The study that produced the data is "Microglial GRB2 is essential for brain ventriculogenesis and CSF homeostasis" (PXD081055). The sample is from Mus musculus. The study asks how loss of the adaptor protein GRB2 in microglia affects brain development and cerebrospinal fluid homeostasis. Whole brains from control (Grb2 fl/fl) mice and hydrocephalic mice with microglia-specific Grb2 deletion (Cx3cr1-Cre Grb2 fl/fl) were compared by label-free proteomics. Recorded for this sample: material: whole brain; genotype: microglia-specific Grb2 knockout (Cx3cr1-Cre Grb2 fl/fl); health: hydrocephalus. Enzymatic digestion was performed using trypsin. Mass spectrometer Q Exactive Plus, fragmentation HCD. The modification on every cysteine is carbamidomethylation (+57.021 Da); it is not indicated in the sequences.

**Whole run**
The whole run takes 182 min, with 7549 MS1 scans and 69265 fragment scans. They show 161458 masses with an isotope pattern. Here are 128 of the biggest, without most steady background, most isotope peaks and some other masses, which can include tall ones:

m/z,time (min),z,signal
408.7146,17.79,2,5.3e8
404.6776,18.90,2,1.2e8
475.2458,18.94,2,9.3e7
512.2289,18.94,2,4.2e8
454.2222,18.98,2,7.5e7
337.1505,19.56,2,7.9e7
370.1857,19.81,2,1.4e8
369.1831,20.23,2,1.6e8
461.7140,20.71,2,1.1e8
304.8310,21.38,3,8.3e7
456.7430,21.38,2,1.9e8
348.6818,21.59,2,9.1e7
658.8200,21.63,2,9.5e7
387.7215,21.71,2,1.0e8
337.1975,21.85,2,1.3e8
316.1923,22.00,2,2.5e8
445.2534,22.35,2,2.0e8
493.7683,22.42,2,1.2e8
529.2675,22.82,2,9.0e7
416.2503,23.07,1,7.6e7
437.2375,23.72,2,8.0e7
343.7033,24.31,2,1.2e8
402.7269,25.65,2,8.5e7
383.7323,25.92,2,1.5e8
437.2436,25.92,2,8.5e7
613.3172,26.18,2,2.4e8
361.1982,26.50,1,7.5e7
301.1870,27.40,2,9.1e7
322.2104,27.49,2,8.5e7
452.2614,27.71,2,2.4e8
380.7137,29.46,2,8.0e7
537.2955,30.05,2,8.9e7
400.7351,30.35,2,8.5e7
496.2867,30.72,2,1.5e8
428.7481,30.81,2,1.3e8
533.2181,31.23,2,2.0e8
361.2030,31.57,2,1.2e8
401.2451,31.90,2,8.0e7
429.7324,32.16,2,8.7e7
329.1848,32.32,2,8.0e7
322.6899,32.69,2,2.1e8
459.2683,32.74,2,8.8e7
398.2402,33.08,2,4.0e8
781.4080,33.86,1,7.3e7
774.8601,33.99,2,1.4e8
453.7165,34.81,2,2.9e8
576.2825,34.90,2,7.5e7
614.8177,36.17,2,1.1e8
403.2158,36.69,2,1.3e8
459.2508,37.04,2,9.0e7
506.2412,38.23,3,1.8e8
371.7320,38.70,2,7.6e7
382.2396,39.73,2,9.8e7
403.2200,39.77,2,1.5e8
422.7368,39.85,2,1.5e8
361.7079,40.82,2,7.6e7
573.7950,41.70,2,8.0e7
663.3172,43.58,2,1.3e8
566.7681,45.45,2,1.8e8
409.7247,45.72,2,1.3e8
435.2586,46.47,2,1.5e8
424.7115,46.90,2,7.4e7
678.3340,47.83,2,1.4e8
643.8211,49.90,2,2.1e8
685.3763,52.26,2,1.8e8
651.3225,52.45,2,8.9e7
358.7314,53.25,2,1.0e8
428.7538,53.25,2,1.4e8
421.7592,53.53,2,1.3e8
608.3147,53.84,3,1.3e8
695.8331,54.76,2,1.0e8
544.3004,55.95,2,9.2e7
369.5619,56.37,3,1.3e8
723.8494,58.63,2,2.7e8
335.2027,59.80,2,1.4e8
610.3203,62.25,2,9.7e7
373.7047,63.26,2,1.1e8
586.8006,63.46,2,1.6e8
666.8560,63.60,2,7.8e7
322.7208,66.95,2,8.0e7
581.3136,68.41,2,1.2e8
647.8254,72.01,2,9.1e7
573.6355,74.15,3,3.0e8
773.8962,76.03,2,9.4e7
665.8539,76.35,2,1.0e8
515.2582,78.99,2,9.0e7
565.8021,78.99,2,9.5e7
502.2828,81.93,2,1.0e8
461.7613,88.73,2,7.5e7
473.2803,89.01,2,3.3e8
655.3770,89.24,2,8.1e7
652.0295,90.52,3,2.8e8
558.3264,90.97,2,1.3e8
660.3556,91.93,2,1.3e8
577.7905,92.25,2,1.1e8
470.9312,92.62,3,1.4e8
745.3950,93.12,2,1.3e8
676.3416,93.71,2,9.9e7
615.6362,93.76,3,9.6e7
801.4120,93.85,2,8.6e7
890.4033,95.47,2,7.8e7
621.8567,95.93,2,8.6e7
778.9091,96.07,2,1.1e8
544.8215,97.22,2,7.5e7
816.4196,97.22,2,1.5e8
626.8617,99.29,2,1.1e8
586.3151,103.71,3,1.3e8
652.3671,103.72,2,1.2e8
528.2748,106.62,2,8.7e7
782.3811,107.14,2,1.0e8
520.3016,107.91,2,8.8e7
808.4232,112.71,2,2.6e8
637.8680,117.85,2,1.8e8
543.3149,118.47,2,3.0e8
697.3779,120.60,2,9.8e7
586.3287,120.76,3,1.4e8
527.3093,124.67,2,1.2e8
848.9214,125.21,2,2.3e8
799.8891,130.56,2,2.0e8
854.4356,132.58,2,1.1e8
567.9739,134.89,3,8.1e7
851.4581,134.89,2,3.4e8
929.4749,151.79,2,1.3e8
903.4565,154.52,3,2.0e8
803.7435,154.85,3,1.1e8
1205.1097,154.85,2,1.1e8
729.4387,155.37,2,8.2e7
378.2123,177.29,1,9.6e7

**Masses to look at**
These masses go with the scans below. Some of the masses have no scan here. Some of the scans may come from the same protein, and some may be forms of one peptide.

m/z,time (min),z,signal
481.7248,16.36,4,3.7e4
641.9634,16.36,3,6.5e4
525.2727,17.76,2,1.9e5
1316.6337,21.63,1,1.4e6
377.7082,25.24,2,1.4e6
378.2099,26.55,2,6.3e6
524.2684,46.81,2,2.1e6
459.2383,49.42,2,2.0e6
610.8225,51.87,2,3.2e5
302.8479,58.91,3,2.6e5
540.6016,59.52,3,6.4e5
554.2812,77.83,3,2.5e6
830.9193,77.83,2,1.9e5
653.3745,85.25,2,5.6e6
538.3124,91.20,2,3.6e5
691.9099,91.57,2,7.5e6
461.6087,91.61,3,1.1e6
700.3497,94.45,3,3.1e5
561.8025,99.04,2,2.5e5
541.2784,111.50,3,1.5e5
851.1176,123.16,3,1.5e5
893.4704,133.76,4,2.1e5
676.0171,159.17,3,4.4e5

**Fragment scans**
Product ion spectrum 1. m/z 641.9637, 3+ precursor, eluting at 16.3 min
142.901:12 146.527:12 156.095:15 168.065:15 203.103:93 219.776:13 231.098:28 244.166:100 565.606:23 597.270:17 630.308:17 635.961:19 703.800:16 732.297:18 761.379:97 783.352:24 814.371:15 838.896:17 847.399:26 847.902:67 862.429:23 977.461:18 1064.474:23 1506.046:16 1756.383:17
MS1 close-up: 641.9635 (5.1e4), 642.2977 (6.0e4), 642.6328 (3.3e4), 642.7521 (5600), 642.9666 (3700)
Match: TEKEEDKSDTSSSQQPK [99%]
Identified fragments:
203.103: a2
231.098: b2
244.166: y2
635.961: prec-H2O+++
703.800: b13-H2O++
761.379: y7
783.352: y14++
847.399: y15++
862.429: y8
977.461: y9

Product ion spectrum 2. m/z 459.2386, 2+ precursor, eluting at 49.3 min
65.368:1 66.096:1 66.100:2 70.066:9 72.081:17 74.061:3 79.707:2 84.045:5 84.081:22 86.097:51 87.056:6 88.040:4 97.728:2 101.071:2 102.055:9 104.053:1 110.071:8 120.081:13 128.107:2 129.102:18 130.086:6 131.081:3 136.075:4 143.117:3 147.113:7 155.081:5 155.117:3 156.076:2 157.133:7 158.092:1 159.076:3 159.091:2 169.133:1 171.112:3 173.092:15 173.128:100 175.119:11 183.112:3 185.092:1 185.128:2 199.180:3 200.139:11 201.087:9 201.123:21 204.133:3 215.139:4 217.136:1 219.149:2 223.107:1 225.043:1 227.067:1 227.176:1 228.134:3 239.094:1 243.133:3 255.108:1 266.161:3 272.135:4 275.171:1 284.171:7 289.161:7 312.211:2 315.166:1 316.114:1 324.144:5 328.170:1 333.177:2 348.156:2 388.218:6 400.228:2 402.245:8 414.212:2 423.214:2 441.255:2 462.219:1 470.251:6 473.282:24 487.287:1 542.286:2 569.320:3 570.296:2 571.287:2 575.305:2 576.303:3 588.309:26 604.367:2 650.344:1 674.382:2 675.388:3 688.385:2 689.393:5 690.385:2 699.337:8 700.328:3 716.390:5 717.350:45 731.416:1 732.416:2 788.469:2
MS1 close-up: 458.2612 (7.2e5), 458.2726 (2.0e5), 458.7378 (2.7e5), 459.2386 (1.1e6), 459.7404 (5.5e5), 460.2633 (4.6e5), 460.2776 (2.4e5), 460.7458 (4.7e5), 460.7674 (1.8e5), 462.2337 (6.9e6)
Match: SLEDALNR [99%]
Identified fragments:
84.045: imm E-H2O
86.097: imm L/I
87.056: imm N
88.040: imm D
102.055: imm E
157.133: internal AL-CO
158.092: y1-NH3
173.128: a2
175.119: y1
183.112: b2-H2O
185.128: internal AL
201.123: b2
215.139: internal LE-CO
243.133: internal LE
272.135: y2-NH3
289.161: y2
316.114: internal EDA
402.245: y3
473.282: y4
570.296: y5-H2O
571.287: y5-NH3
588.309: y5
699.337: y6-H2O
700.328: y6-NH3
717.350: y6
Probably co-isolated: NIILEEGK (2+, m/z 458.26): y1 147.113, y2 204.133, b2 228.134, y3 333.177, y4 462.219, y5 575.305, y6 688.385

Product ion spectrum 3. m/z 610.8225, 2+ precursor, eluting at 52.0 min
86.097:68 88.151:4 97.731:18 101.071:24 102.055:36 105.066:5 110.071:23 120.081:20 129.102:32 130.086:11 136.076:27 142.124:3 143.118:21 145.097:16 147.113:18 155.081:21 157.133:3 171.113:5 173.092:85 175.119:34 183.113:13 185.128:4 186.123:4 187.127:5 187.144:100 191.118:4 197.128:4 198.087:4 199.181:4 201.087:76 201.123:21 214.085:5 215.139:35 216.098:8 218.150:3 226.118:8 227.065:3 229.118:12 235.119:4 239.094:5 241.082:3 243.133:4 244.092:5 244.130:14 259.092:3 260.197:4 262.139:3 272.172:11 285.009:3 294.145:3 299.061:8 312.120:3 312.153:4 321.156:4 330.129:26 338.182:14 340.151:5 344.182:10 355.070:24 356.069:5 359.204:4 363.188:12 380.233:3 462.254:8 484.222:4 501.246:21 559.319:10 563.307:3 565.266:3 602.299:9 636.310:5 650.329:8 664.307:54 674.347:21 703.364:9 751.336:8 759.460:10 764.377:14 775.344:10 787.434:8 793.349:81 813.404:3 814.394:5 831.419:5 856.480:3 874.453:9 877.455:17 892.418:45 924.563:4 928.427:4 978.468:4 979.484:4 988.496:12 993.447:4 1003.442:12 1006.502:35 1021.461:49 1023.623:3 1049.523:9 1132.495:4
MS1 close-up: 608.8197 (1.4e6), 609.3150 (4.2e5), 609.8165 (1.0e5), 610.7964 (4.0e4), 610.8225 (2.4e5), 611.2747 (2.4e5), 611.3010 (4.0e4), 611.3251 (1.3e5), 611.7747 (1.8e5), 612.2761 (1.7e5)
Match: TIELNSTVTDK [99%]
Identified fragments:
86.097: imm L/I
102.055: imm E
129.102: y1-H2O
130.086: y1-NH3
147.113: y1
187.144: a2
197.128: b2-H2O
215.139: b2
244.130: y2-H2O
262.139: y2
344.182: b3
363.188: y3
462.254: y4
563.307: y5
650.329: y6
764.377: y7
877.455: y8
988.496: y9-H2O
1006.502: y9
Probably co-isolated: AEEVEYYYR (2+, m/z 611.28): y1 175.119, b2 201.087, b3 330.129, y2 338.182, y3 501.246, y4 664.307, y5 793.349, y6 892.418, y7 1021.461

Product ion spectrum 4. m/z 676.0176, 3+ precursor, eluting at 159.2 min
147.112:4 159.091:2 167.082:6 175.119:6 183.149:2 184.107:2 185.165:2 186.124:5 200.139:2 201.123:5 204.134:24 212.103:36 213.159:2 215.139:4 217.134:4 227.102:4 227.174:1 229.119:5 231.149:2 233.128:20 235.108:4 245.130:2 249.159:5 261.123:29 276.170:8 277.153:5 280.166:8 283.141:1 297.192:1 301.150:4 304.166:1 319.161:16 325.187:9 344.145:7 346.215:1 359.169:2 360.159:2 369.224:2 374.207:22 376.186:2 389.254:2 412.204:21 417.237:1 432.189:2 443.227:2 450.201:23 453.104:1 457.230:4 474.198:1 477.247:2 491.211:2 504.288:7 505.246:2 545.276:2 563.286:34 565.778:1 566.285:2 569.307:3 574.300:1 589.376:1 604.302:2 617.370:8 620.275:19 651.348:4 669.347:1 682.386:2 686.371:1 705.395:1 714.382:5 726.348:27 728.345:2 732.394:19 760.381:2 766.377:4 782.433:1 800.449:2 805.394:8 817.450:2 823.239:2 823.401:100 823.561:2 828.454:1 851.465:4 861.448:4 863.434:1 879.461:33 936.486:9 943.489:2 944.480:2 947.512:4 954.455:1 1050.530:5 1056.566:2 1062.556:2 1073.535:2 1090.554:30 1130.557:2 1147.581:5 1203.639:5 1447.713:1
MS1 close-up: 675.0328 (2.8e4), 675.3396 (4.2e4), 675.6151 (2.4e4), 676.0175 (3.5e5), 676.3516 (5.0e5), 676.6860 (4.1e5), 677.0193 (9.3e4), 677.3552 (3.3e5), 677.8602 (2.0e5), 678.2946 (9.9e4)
Match: FKLDLDFPNLPYLMDGK [99%]
Identified fragments:
147.112: y1
184.107: internal PN-CO
186.124: b3-H2O++
201.123: internal LD-CO
204.134: y2
212.103: internal PN
217.134: internal FP-CO
229.119: internal LD
233.128: internal PY-CO
245.130: internal FP
249.159: internal YL-CO
261.123: internal PY
276.170: b2
277.153: internal YL
301.150: y3-H2O
319.161: y3
325.187: internal PNL
344.145: internal DLD
359.169: internal FPN
360.159: internal LMD
374.207: internal LPY
376.186: internal LDF
389.254: b3
412.204: y7++
432.189: y4-H2O
450.201: y4
457.230: internal LDLD
474.198: internal DFPN
491.211: internal DLDF
505.246: internal PYLM
545.276: y5-H2O
563.286: y5
565.778: y10-NH3++
574.300: y10++
617.370: b5
620.275: internal PYLMD
714.382: b6-H2O
726.348: y6
732.394: b6
805.394: y7-H2O
823.401: y7
851.465: a7
861.448: b7-H2O
879.461: b7
936.486: y8
1050.530: y9
1062.556: a9
1073.535: b9-NH3
1090.554: b9
1130.557: y10-NH3
1147.581: y10
1203.639: b10

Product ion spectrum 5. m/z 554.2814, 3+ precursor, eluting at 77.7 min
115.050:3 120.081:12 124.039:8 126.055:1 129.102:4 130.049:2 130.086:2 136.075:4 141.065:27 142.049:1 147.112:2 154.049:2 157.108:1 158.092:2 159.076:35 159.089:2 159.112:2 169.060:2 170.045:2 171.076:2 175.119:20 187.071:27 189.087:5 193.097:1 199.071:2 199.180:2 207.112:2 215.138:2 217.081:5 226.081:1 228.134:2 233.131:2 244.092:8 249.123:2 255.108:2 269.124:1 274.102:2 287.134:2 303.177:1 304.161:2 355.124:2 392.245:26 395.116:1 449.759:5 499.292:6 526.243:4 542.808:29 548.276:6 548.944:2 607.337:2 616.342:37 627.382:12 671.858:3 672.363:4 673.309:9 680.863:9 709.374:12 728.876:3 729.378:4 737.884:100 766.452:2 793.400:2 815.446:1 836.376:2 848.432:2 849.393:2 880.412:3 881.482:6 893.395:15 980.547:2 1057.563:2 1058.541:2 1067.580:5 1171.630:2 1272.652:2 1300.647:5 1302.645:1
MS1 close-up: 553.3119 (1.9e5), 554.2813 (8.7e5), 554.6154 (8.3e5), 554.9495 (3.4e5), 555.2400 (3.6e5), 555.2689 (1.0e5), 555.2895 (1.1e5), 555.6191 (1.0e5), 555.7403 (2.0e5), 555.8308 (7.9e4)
Match: GEGGEFSVDRPIIER [99%]
Identified fragments:
115.050: internal GG
120.081: imm F
157.108: y1-H2O
158.092: y1-NH3
159.076: a2
169.060: b2-H2O
175.119: y1
187.071: b2
226.081: b3-H2O
244.092: b3
287.134: y2-NH3
304.161: y2
392.245: y6++
449.759: y7++
499.292: y8++
542.808: y9++
548.276: prec-H2O+++
607.337: y10-H2O++
616.342: y10++
627.382: y5
671.858: y11-H2O++
672.363: y11-H2O++ 13C
680.863: y11++
709.374: y12++
728.876: y13-H2O++
729.378: y13-NH3++
737.884: y13++
766.452: y6-NH3
793.400: y14-H2O++
881.482: y7-NH3
980.547: y8-NH3
1067.580: y9-NH3

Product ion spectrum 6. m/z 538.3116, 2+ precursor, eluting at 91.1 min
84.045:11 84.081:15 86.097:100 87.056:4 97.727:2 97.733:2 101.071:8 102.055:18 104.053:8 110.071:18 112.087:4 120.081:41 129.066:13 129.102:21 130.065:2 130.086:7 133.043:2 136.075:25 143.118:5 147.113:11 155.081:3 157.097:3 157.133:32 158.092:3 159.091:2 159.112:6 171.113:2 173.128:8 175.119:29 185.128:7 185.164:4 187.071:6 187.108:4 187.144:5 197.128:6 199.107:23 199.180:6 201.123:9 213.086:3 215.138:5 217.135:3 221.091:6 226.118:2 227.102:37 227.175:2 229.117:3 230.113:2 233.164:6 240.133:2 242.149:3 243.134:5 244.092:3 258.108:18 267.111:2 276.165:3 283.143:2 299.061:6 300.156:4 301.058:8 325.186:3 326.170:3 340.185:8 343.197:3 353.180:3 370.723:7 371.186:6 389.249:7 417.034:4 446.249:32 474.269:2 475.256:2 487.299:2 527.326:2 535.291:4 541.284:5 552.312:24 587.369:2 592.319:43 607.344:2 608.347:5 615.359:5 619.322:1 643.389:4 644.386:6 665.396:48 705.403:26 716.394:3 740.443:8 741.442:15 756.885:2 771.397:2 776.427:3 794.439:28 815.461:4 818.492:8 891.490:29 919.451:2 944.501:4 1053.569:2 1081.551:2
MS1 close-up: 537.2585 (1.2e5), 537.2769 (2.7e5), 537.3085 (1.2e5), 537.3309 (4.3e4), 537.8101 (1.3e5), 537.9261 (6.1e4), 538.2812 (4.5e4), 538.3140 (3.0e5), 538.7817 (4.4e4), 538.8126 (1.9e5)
Match: AIPEIYLTR [99%]
Identified fragments:
84.045: imm E-H2O
86.097: imm L/I
102.055: imm E
112.087: imm R-NH3
136.075: imm Y
157.133: a2
158.092: y1-NH3
175.119: y1
185.128: b2
276.165: y2
340.185: internal IPE
389.249: y3
446.249: y7++
535.291: y4-NH3
552.312: y4
665.396: y5
776.427: y6-H2O
794.439: y6
891.490: y7

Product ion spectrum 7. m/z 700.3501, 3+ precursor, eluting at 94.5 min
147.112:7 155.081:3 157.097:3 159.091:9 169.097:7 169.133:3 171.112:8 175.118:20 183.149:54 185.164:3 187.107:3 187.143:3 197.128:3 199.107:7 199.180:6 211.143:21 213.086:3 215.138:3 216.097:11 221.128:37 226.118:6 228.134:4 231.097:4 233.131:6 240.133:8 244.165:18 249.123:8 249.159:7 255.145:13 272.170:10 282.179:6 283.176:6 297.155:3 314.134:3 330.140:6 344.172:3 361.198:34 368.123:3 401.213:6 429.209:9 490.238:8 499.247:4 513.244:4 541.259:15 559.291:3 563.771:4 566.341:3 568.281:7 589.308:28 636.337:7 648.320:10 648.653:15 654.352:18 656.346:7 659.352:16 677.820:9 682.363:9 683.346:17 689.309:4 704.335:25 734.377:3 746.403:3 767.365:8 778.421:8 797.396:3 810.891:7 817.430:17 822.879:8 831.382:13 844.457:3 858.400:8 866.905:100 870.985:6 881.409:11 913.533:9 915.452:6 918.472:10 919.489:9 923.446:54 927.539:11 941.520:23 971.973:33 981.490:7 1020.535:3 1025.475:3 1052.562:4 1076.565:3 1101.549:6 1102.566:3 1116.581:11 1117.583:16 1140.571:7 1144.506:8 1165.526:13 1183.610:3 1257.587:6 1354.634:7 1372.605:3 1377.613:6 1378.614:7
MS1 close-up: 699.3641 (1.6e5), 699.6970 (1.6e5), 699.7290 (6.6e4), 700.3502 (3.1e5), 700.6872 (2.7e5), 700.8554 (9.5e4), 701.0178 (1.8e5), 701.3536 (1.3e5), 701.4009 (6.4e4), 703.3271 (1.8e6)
Match: GVPLAQRPDSCTLDVEWR [99%]
Identified fragments:
157.097: b2
159.091: imm W
175.118: y1
282.179: internal PLA
344.172: y2-NH3
361.198: y2
490.238: y3
566.341: internal PLAQR
589.308: y4
648.320: y16+++
648.653: y16+++ 13C
689.309: y11++
704.335: y5
767.365: y12++
822.879: y13-NH3++
831.382: y13++
858.400: y14-NH3++
866.905: y14++
918.472: y7
923.446: y15++
971.973: y16++
1165.526: y9
1377.613: y11
1378.614: y11 13C

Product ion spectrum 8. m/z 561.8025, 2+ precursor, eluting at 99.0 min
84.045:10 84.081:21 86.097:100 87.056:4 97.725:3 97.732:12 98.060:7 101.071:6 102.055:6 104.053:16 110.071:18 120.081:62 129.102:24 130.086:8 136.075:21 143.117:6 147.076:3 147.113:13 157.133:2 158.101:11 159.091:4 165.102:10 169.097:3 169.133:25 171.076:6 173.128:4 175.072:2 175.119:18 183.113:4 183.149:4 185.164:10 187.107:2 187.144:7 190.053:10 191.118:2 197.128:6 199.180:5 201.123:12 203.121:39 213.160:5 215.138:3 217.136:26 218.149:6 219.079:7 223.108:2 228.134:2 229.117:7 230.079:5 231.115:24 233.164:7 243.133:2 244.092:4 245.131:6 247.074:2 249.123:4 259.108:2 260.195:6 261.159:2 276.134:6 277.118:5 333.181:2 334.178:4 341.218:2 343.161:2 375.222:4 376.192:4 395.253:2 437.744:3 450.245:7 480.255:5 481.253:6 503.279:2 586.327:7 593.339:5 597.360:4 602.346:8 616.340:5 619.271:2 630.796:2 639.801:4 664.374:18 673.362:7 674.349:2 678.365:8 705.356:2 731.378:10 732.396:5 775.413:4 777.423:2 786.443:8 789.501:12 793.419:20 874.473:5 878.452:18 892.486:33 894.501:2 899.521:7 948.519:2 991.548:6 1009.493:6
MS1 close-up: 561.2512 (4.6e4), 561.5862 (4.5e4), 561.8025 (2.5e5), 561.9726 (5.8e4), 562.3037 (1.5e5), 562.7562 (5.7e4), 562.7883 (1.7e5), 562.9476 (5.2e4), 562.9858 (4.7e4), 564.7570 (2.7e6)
Match: MVVETLFQR [99%]
Identified fragments:
84.045: imm E-H2O
86.097: imm L/I
101.071: imm Q
102.055: imm E
104.053: imm M
120.081: imm F
175.119: y1
203.121: a2
231.115: b2
437.744: y7-H2O++
450.245: y3
664.374: y5
673.362: b6
775.413: y6-H2O
793.419: y6
874.473: y7-H2O
892.486: y7
991.548: y8

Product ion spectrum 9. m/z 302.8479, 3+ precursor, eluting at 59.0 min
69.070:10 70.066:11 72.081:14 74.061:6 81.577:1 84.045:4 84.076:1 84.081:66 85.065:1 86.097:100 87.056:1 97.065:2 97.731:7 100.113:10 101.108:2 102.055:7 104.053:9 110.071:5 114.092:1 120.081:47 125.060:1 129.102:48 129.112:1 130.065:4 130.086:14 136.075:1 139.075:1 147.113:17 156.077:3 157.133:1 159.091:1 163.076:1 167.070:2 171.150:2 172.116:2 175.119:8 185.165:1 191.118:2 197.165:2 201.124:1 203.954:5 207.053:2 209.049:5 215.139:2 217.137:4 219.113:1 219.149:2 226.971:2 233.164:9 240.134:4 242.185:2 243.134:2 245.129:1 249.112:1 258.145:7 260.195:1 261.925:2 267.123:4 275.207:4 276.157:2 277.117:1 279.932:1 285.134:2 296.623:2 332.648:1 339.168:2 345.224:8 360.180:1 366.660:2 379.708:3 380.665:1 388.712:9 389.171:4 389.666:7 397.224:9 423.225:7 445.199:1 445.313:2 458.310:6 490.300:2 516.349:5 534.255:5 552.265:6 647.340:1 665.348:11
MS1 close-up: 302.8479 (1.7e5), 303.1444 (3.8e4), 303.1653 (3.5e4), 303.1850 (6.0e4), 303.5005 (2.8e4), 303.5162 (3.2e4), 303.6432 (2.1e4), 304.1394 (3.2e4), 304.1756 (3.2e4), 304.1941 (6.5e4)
Match: IKLEFEK [99%]
Identified fragments:
74.061: y1++
84.045: imm E-H2O
84.081: imm K-NH3
86.097: imm L/I
101.108: imm K
102.055: imm E
120.081: imm F
129.102: y1-H2O
130.086: y1-NH3
147.113: y1
215.139: internal LE-CO
242.185: b2
243.134: internal LE
258.145: y2-H2O
276.157: y2
277.117: internal EF
388.712: y6-NH3++
397.224: y6++
423.225: y3
534.255: y4-H2O
552.265: y4
647.340: y5-H2O
665.348: y5

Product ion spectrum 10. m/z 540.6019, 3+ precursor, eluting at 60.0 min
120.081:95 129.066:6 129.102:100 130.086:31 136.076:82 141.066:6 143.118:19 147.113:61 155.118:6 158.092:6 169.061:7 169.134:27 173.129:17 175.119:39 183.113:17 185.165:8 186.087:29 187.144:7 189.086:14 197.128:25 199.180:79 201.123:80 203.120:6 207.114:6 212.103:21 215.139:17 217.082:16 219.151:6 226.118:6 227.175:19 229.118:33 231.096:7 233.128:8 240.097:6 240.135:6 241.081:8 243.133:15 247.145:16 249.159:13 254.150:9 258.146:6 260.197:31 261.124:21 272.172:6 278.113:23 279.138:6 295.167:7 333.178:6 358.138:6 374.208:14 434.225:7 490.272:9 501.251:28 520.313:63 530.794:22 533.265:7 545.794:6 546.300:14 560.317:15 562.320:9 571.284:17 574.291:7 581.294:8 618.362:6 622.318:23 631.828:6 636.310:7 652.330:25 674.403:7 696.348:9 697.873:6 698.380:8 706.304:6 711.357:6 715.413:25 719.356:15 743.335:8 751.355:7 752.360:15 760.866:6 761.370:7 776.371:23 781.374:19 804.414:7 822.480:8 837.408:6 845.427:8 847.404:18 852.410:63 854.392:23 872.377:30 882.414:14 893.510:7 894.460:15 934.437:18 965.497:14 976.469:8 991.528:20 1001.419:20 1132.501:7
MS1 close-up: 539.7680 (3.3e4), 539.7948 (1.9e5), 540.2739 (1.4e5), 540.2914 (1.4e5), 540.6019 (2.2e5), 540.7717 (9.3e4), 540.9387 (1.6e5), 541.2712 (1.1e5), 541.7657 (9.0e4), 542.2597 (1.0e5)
Match: VEEGDGEIRDPYLK [99%]
Identified fragments:
129.102: y1-H2O
130.086: y1-NH3
136.076: imm Y
147.113: y1
201.123: a2
229.118: b2
260.197: y2
374.208: internal PYL
520.313: y4
545.794: y9++
631.828: y11++
696.348: y12++
752.360: y13-NH3++
760.866: y13++
761.370: y13++ 13C

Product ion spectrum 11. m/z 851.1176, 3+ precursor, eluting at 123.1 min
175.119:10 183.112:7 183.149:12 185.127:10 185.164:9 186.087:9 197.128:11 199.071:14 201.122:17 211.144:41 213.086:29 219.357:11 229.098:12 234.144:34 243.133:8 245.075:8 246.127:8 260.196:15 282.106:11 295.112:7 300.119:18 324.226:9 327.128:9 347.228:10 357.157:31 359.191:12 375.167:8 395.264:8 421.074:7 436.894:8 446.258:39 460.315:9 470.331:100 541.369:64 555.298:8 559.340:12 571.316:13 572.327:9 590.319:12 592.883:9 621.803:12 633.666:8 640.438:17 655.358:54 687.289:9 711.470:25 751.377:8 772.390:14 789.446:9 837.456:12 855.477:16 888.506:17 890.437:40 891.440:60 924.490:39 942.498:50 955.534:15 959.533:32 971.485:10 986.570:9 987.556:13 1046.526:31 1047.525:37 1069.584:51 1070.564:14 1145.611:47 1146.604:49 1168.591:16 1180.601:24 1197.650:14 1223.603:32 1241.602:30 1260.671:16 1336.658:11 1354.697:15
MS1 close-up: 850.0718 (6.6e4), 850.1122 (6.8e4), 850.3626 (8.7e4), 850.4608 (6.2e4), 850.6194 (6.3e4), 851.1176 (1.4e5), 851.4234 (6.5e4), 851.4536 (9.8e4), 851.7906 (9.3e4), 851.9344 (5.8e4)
Match: YIQHISLSPDSIQNDEAVAPLLK [99%]
Identified fragments:
260.196: y2
282.106: internal SPD-H2O
300.119: internal SPD
324.226: internal PLL
395.264: internal APLL
470.331: y4
541.369: y5
590.319: y11-H2O++
640.438: y6
655.358: b5
711.470: y7
837.456: b7-H2O
855.477: b7
924.490: b8-H2O
942.498: b8
955.534: y9
1069.584: y10
1180.601: y11-NH3
1197.650: y11
1223.603: b11-H2O
1241.602: b11
1354.697: b12
Probably co-isolated: AEPMQWASLELPTTK (2+, m/z 851.43): y4 446.258, y5 559.340, y8 888.506, y9 959.533, y10 1145.611

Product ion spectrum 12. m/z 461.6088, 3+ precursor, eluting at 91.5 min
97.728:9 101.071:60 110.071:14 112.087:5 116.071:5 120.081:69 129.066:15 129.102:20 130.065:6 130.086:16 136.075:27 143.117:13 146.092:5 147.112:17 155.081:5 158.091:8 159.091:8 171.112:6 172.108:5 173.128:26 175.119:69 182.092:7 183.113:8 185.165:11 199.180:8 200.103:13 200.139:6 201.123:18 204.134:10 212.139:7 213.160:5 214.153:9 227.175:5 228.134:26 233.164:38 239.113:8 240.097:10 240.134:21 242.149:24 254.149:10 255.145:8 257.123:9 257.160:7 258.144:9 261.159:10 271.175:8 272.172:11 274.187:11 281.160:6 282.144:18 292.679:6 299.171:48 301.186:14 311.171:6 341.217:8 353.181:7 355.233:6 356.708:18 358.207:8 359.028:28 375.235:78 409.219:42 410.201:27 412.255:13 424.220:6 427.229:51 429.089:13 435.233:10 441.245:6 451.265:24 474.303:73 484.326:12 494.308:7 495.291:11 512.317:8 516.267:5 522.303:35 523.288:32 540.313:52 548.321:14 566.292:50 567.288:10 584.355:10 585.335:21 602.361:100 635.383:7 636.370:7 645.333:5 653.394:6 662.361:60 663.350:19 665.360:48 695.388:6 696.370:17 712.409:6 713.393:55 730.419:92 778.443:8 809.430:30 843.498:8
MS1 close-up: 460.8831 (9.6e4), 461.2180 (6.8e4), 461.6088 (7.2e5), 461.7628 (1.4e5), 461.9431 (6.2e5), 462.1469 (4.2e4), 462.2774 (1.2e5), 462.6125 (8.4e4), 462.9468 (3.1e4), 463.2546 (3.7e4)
Match: QAVQILQQVTVR [99%]
Identified fragments:
101.071: a1
112.087: imm R-NH3
143.117: internal AV-CO
158.091: y1-NH3
171.112: internal AV
172.108: a2
173.128: internal VT-CO
175.119: y1
182.092: b2-H2O
183.113: internal VT-H2O
199.180: internal IL-CO
200.103: b2
200.139: internal VQ-CO
201.123: internal VT
214.153: internal QI-CO
227.175: internal IL
228.134: internal VQ
242.149: internal QI
257.123: internal QQ
257.160: y2-NH3
271.175: a3
274.187: y2
281.160: b3-H2O
282.144: b3-NH3
292.679: y5-H2O++
299.171: b3
341.217: internal VQI
355.233: internal QIL
356.708: y6-H2O++
358.207: y3-NH3
375.235: y3
409.219: b4-H2O
410.201: b4-NH3
412.255: internal AVQI
427.229: b4
474.303: y4
512.317: a5
522.303: b5-H2O
523.288: b5-NH3
540.313: b5
584.355: y5-H2O
585.335: y5-NH3
602.361: y5
635.383: b6-H2O
636.370: b6-NH3
653.394: b6
712.409: y6-H2O
713.393: y6-NH3
730.419: y6
843.498: y7

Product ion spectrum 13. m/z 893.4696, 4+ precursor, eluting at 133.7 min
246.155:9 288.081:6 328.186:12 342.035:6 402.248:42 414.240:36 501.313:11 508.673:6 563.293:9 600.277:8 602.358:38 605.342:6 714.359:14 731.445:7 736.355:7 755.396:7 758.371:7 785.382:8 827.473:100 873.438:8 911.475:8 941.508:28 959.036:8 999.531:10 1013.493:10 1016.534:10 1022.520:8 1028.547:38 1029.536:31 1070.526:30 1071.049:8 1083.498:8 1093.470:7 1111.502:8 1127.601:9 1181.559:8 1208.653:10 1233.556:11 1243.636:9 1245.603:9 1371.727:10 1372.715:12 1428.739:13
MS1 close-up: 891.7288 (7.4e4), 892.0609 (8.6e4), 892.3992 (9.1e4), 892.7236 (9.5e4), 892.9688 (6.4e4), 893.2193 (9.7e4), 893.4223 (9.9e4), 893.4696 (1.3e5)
Match: unidentified

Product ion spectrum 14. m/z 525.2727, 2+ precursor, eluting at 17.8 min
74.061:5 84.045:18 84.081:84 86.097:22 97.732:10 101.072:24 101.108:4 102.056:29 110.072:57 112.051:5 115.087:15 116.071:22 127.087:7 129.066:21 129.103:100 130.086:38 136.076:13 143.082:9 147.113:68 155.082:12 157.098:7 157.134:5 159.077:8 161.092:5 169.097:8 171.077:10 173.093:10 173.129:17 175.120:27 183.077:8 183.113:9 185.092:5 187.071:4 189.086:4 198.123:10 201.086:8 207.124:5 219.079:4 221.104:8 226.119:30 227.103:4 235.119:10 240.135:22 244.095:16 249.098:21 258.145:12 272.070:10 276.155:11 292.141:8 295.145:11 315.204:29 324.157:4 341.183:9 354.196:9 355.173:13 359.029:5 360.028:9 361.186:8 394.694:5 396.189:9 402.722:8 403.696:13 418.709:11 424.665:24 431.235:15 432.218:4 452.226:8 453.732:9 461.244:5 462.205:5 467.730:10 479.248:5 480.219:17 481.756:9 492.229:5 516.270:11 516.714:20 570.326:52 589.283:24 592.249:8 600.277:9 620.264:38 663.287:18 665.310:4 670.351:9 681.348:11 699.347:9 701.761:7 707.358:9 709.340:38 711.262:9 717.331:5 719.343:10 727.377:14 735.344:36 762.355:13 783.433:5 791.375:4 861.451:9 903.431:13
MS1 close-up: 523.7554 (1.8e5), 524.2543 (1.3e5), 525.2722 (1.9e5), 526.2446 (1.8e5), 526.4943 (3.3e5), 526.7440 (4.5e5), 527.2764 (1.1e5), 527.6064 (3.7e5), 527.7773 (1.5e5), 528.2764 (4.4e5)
Match: STGPHPSAPAK [99%]
Identified fragments:
74.061: imm T
84.081: imm K-NH3
101.108: imm K
110.072: imm H
129.103: y1-H2O
130.086: y1-NH3
147.113: y1
161.092: a2
171.077: b2-H2O
189.086: b2
240.135: internal APA
292.141: internal GPH
315.204: y3
354.196: y7++
402.722: y8++
431.235: y9++
452.226: a5
462.205: b5-H2O
480.219: b5
481.756: y10++
516.270: prec-H2O++
570.326: y6
717.331: b8-H2O
735.344: b8
861.451: y9
903.431: b10

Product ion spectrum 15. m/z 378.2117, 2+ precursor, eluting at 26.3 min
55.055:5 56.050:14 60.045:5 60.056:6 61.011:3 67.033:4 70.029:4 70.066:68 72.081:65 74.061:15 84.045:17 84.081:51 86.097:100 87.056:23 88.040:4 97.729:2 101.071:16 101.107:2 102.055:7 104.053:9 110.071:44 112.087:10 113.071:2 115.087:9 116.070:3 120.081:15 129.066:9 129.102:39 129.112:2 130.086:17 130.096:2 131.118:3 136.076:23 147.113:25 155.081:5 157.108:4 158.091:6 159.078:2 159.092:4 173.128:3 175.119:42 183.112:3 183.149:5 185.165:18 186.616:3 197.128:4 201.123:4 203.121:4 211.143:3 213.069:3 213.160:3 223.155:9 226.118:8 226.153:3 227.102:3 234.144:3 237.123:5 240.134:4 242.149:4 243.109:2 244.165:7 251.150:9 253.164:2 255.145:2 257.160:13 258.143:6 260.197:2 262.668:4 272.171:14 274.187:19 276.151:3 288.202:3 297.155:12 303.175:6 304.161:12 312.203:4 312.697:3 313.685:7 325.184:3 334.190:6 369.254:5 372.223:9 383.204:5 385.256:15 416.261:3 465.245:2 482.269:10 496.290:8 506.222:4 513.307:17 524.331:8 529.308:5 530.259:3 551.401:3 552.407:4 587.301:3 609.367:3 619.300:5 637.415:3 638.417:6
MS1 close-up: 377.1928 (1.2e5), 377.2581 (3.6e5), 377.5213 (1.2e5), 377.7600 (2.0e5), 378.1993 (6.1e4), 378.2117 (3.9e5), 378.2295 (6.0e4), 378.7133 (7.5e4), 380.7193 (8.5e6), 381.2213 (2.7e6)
Match: GANPLQR [85%]
Identified fragments:
70.066: imm P
84.045: imm Q-NH3
86.097: imm L/I
87.056: imm N
101.071: a2
112.087: imm R-NH3
129.066: b2
129.112: imm R
157.108: y1-H2O
158.091: y1-NH3
175.119: y1
243.109: b3
257.160: y4++
303.175: y2
325.184: internal NPL
416.261: y3
496.290: y4-NH3
513.307: y4

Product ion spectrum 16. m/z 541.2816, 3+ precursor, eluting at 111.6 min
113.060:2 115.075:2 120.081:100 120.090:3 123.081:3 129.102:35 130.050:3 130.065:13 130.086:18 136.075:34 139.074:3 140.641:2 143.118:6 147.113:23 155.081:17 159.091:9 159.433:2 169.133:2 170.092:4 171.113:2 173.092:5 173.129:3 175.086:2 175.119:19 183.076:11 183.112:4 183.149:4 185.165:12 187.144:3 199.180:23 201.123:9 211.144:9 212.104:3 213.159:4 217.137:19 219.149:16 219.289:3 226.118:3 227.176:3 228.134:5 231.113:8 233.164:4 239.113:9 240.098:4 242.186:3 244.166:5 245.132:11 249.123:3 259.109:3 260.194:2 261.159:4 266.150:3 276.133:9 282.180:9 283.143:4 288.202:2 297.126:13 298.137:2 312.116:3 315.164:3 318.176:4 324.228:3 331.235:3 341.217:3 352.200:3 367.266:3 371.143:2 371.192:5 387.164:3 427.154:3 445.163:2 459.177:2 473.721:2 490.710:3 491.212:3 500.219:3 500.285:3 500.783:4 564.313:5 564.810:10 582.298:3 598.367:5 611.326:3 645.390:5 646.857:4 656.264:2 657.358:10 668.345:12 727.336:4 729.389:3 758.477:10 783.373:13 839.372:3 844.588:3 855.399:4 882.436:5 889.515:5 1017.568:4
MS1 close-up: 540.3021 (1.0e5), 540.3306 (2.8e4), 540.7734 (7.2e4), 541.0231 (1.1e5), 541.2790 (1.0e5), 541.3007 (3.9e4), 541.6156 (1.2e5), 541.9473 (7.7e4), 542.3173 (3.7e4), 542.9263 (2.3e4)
Match: EAEFQQMLEQLKK [98%]
Identified fragments:
120.081: imm F
129.102: y1-H2O
130.086: y1-NH3
147.113: y1
173.092: a2
183.076: b2-H2O
312.116: b3-H2O
371.192: internal LEQ
500.285: y8-H2O++
500.783: y8-NH3++
564.313: y9-H2O++
564.810: y9-NH3++
645.390: y5
646.857: y10++
758.477: y6
889.515: y7
1017.568: y8
Probably co-isolated: VFFVHEGYQGLVDGGEHIR (4+, m/z 540.52): y1 175.119, y2 288.202, y5 611.326, y6 668.345, y7 783.373, y8 882.436

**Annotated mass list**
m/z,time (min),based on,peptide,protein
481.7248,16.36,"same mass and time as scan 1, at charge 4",TEKEEDKSDTSSSQQPK,Pclo
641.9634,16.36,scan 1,TEKEEDKSDTSSSQQPK,Pclo
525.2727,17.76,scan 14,STGPHPSAPAK,Pclo
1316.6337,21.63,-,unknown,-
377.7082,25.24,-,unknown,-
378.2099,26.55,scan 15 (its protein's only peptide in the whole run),GANPLQR,Clpb (rests on one peptide)
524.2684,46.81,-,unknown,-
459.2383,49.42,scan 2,SLEDALNR,Immt
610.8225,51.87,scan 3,TIELNSTVTDK,Pclo
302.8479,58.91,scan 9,IKLEFEK,Adcy2
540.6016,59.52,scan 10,VEEGDGEIRDPYLK,Adcy2
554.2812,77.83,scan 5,GEGGEFSVDRPIIER,Serbp1
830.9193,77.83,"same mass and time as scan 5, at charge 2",GEGGEFSVDRPIIER,Serbp1
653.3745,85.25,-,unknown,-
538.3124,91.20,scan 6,AIPEIYLTR,Plxnb1 (or a close relative)
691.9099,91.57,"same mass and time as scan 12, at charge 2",QAVQILQQVTVR,Sh3gl2
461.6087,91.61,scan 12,QAVQILQQVTVR,Sh3gl2
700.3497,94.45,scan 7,GVPLAQRPDSCTLDVEWR,Plxnb1
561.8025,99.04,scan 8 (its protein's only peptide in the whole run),MVVETLFQR,Nup107 (rests on one peptide)
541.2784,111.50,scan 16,EAEFQQMLEQLKK,Scn2a (or a close relative)
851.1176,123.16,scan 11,YIQHISLSPDSIQNDEAVAPLLK,Baiap3
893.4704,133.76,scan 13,unknown,-
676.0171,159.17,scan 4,FKLDLDFPNLPYLMDGK,Gstm5

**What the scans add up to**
- Scans 1, 3 and 14: 3 peptides of Protein piccolo (Pclo, Q9QYX7). These scans cover residues 920-930, 1275-1291 and 1604-1614 of its 5068 residues.
- Scans 6 and 7: 2 peptides of Plexin-B1 (Plxnb1, Q8CJH3). These scans cover residues 1775-1792 and 1897-1905 of its 2119 residues. 1 of the peptides could also come from a close relative.
- Scans 9 and 10: 2 peptides of Adenylate cyclase type 2 (Adcy2, Q80TL1). These scans cover residues 230-236 and 440-453 of its 1090 residues.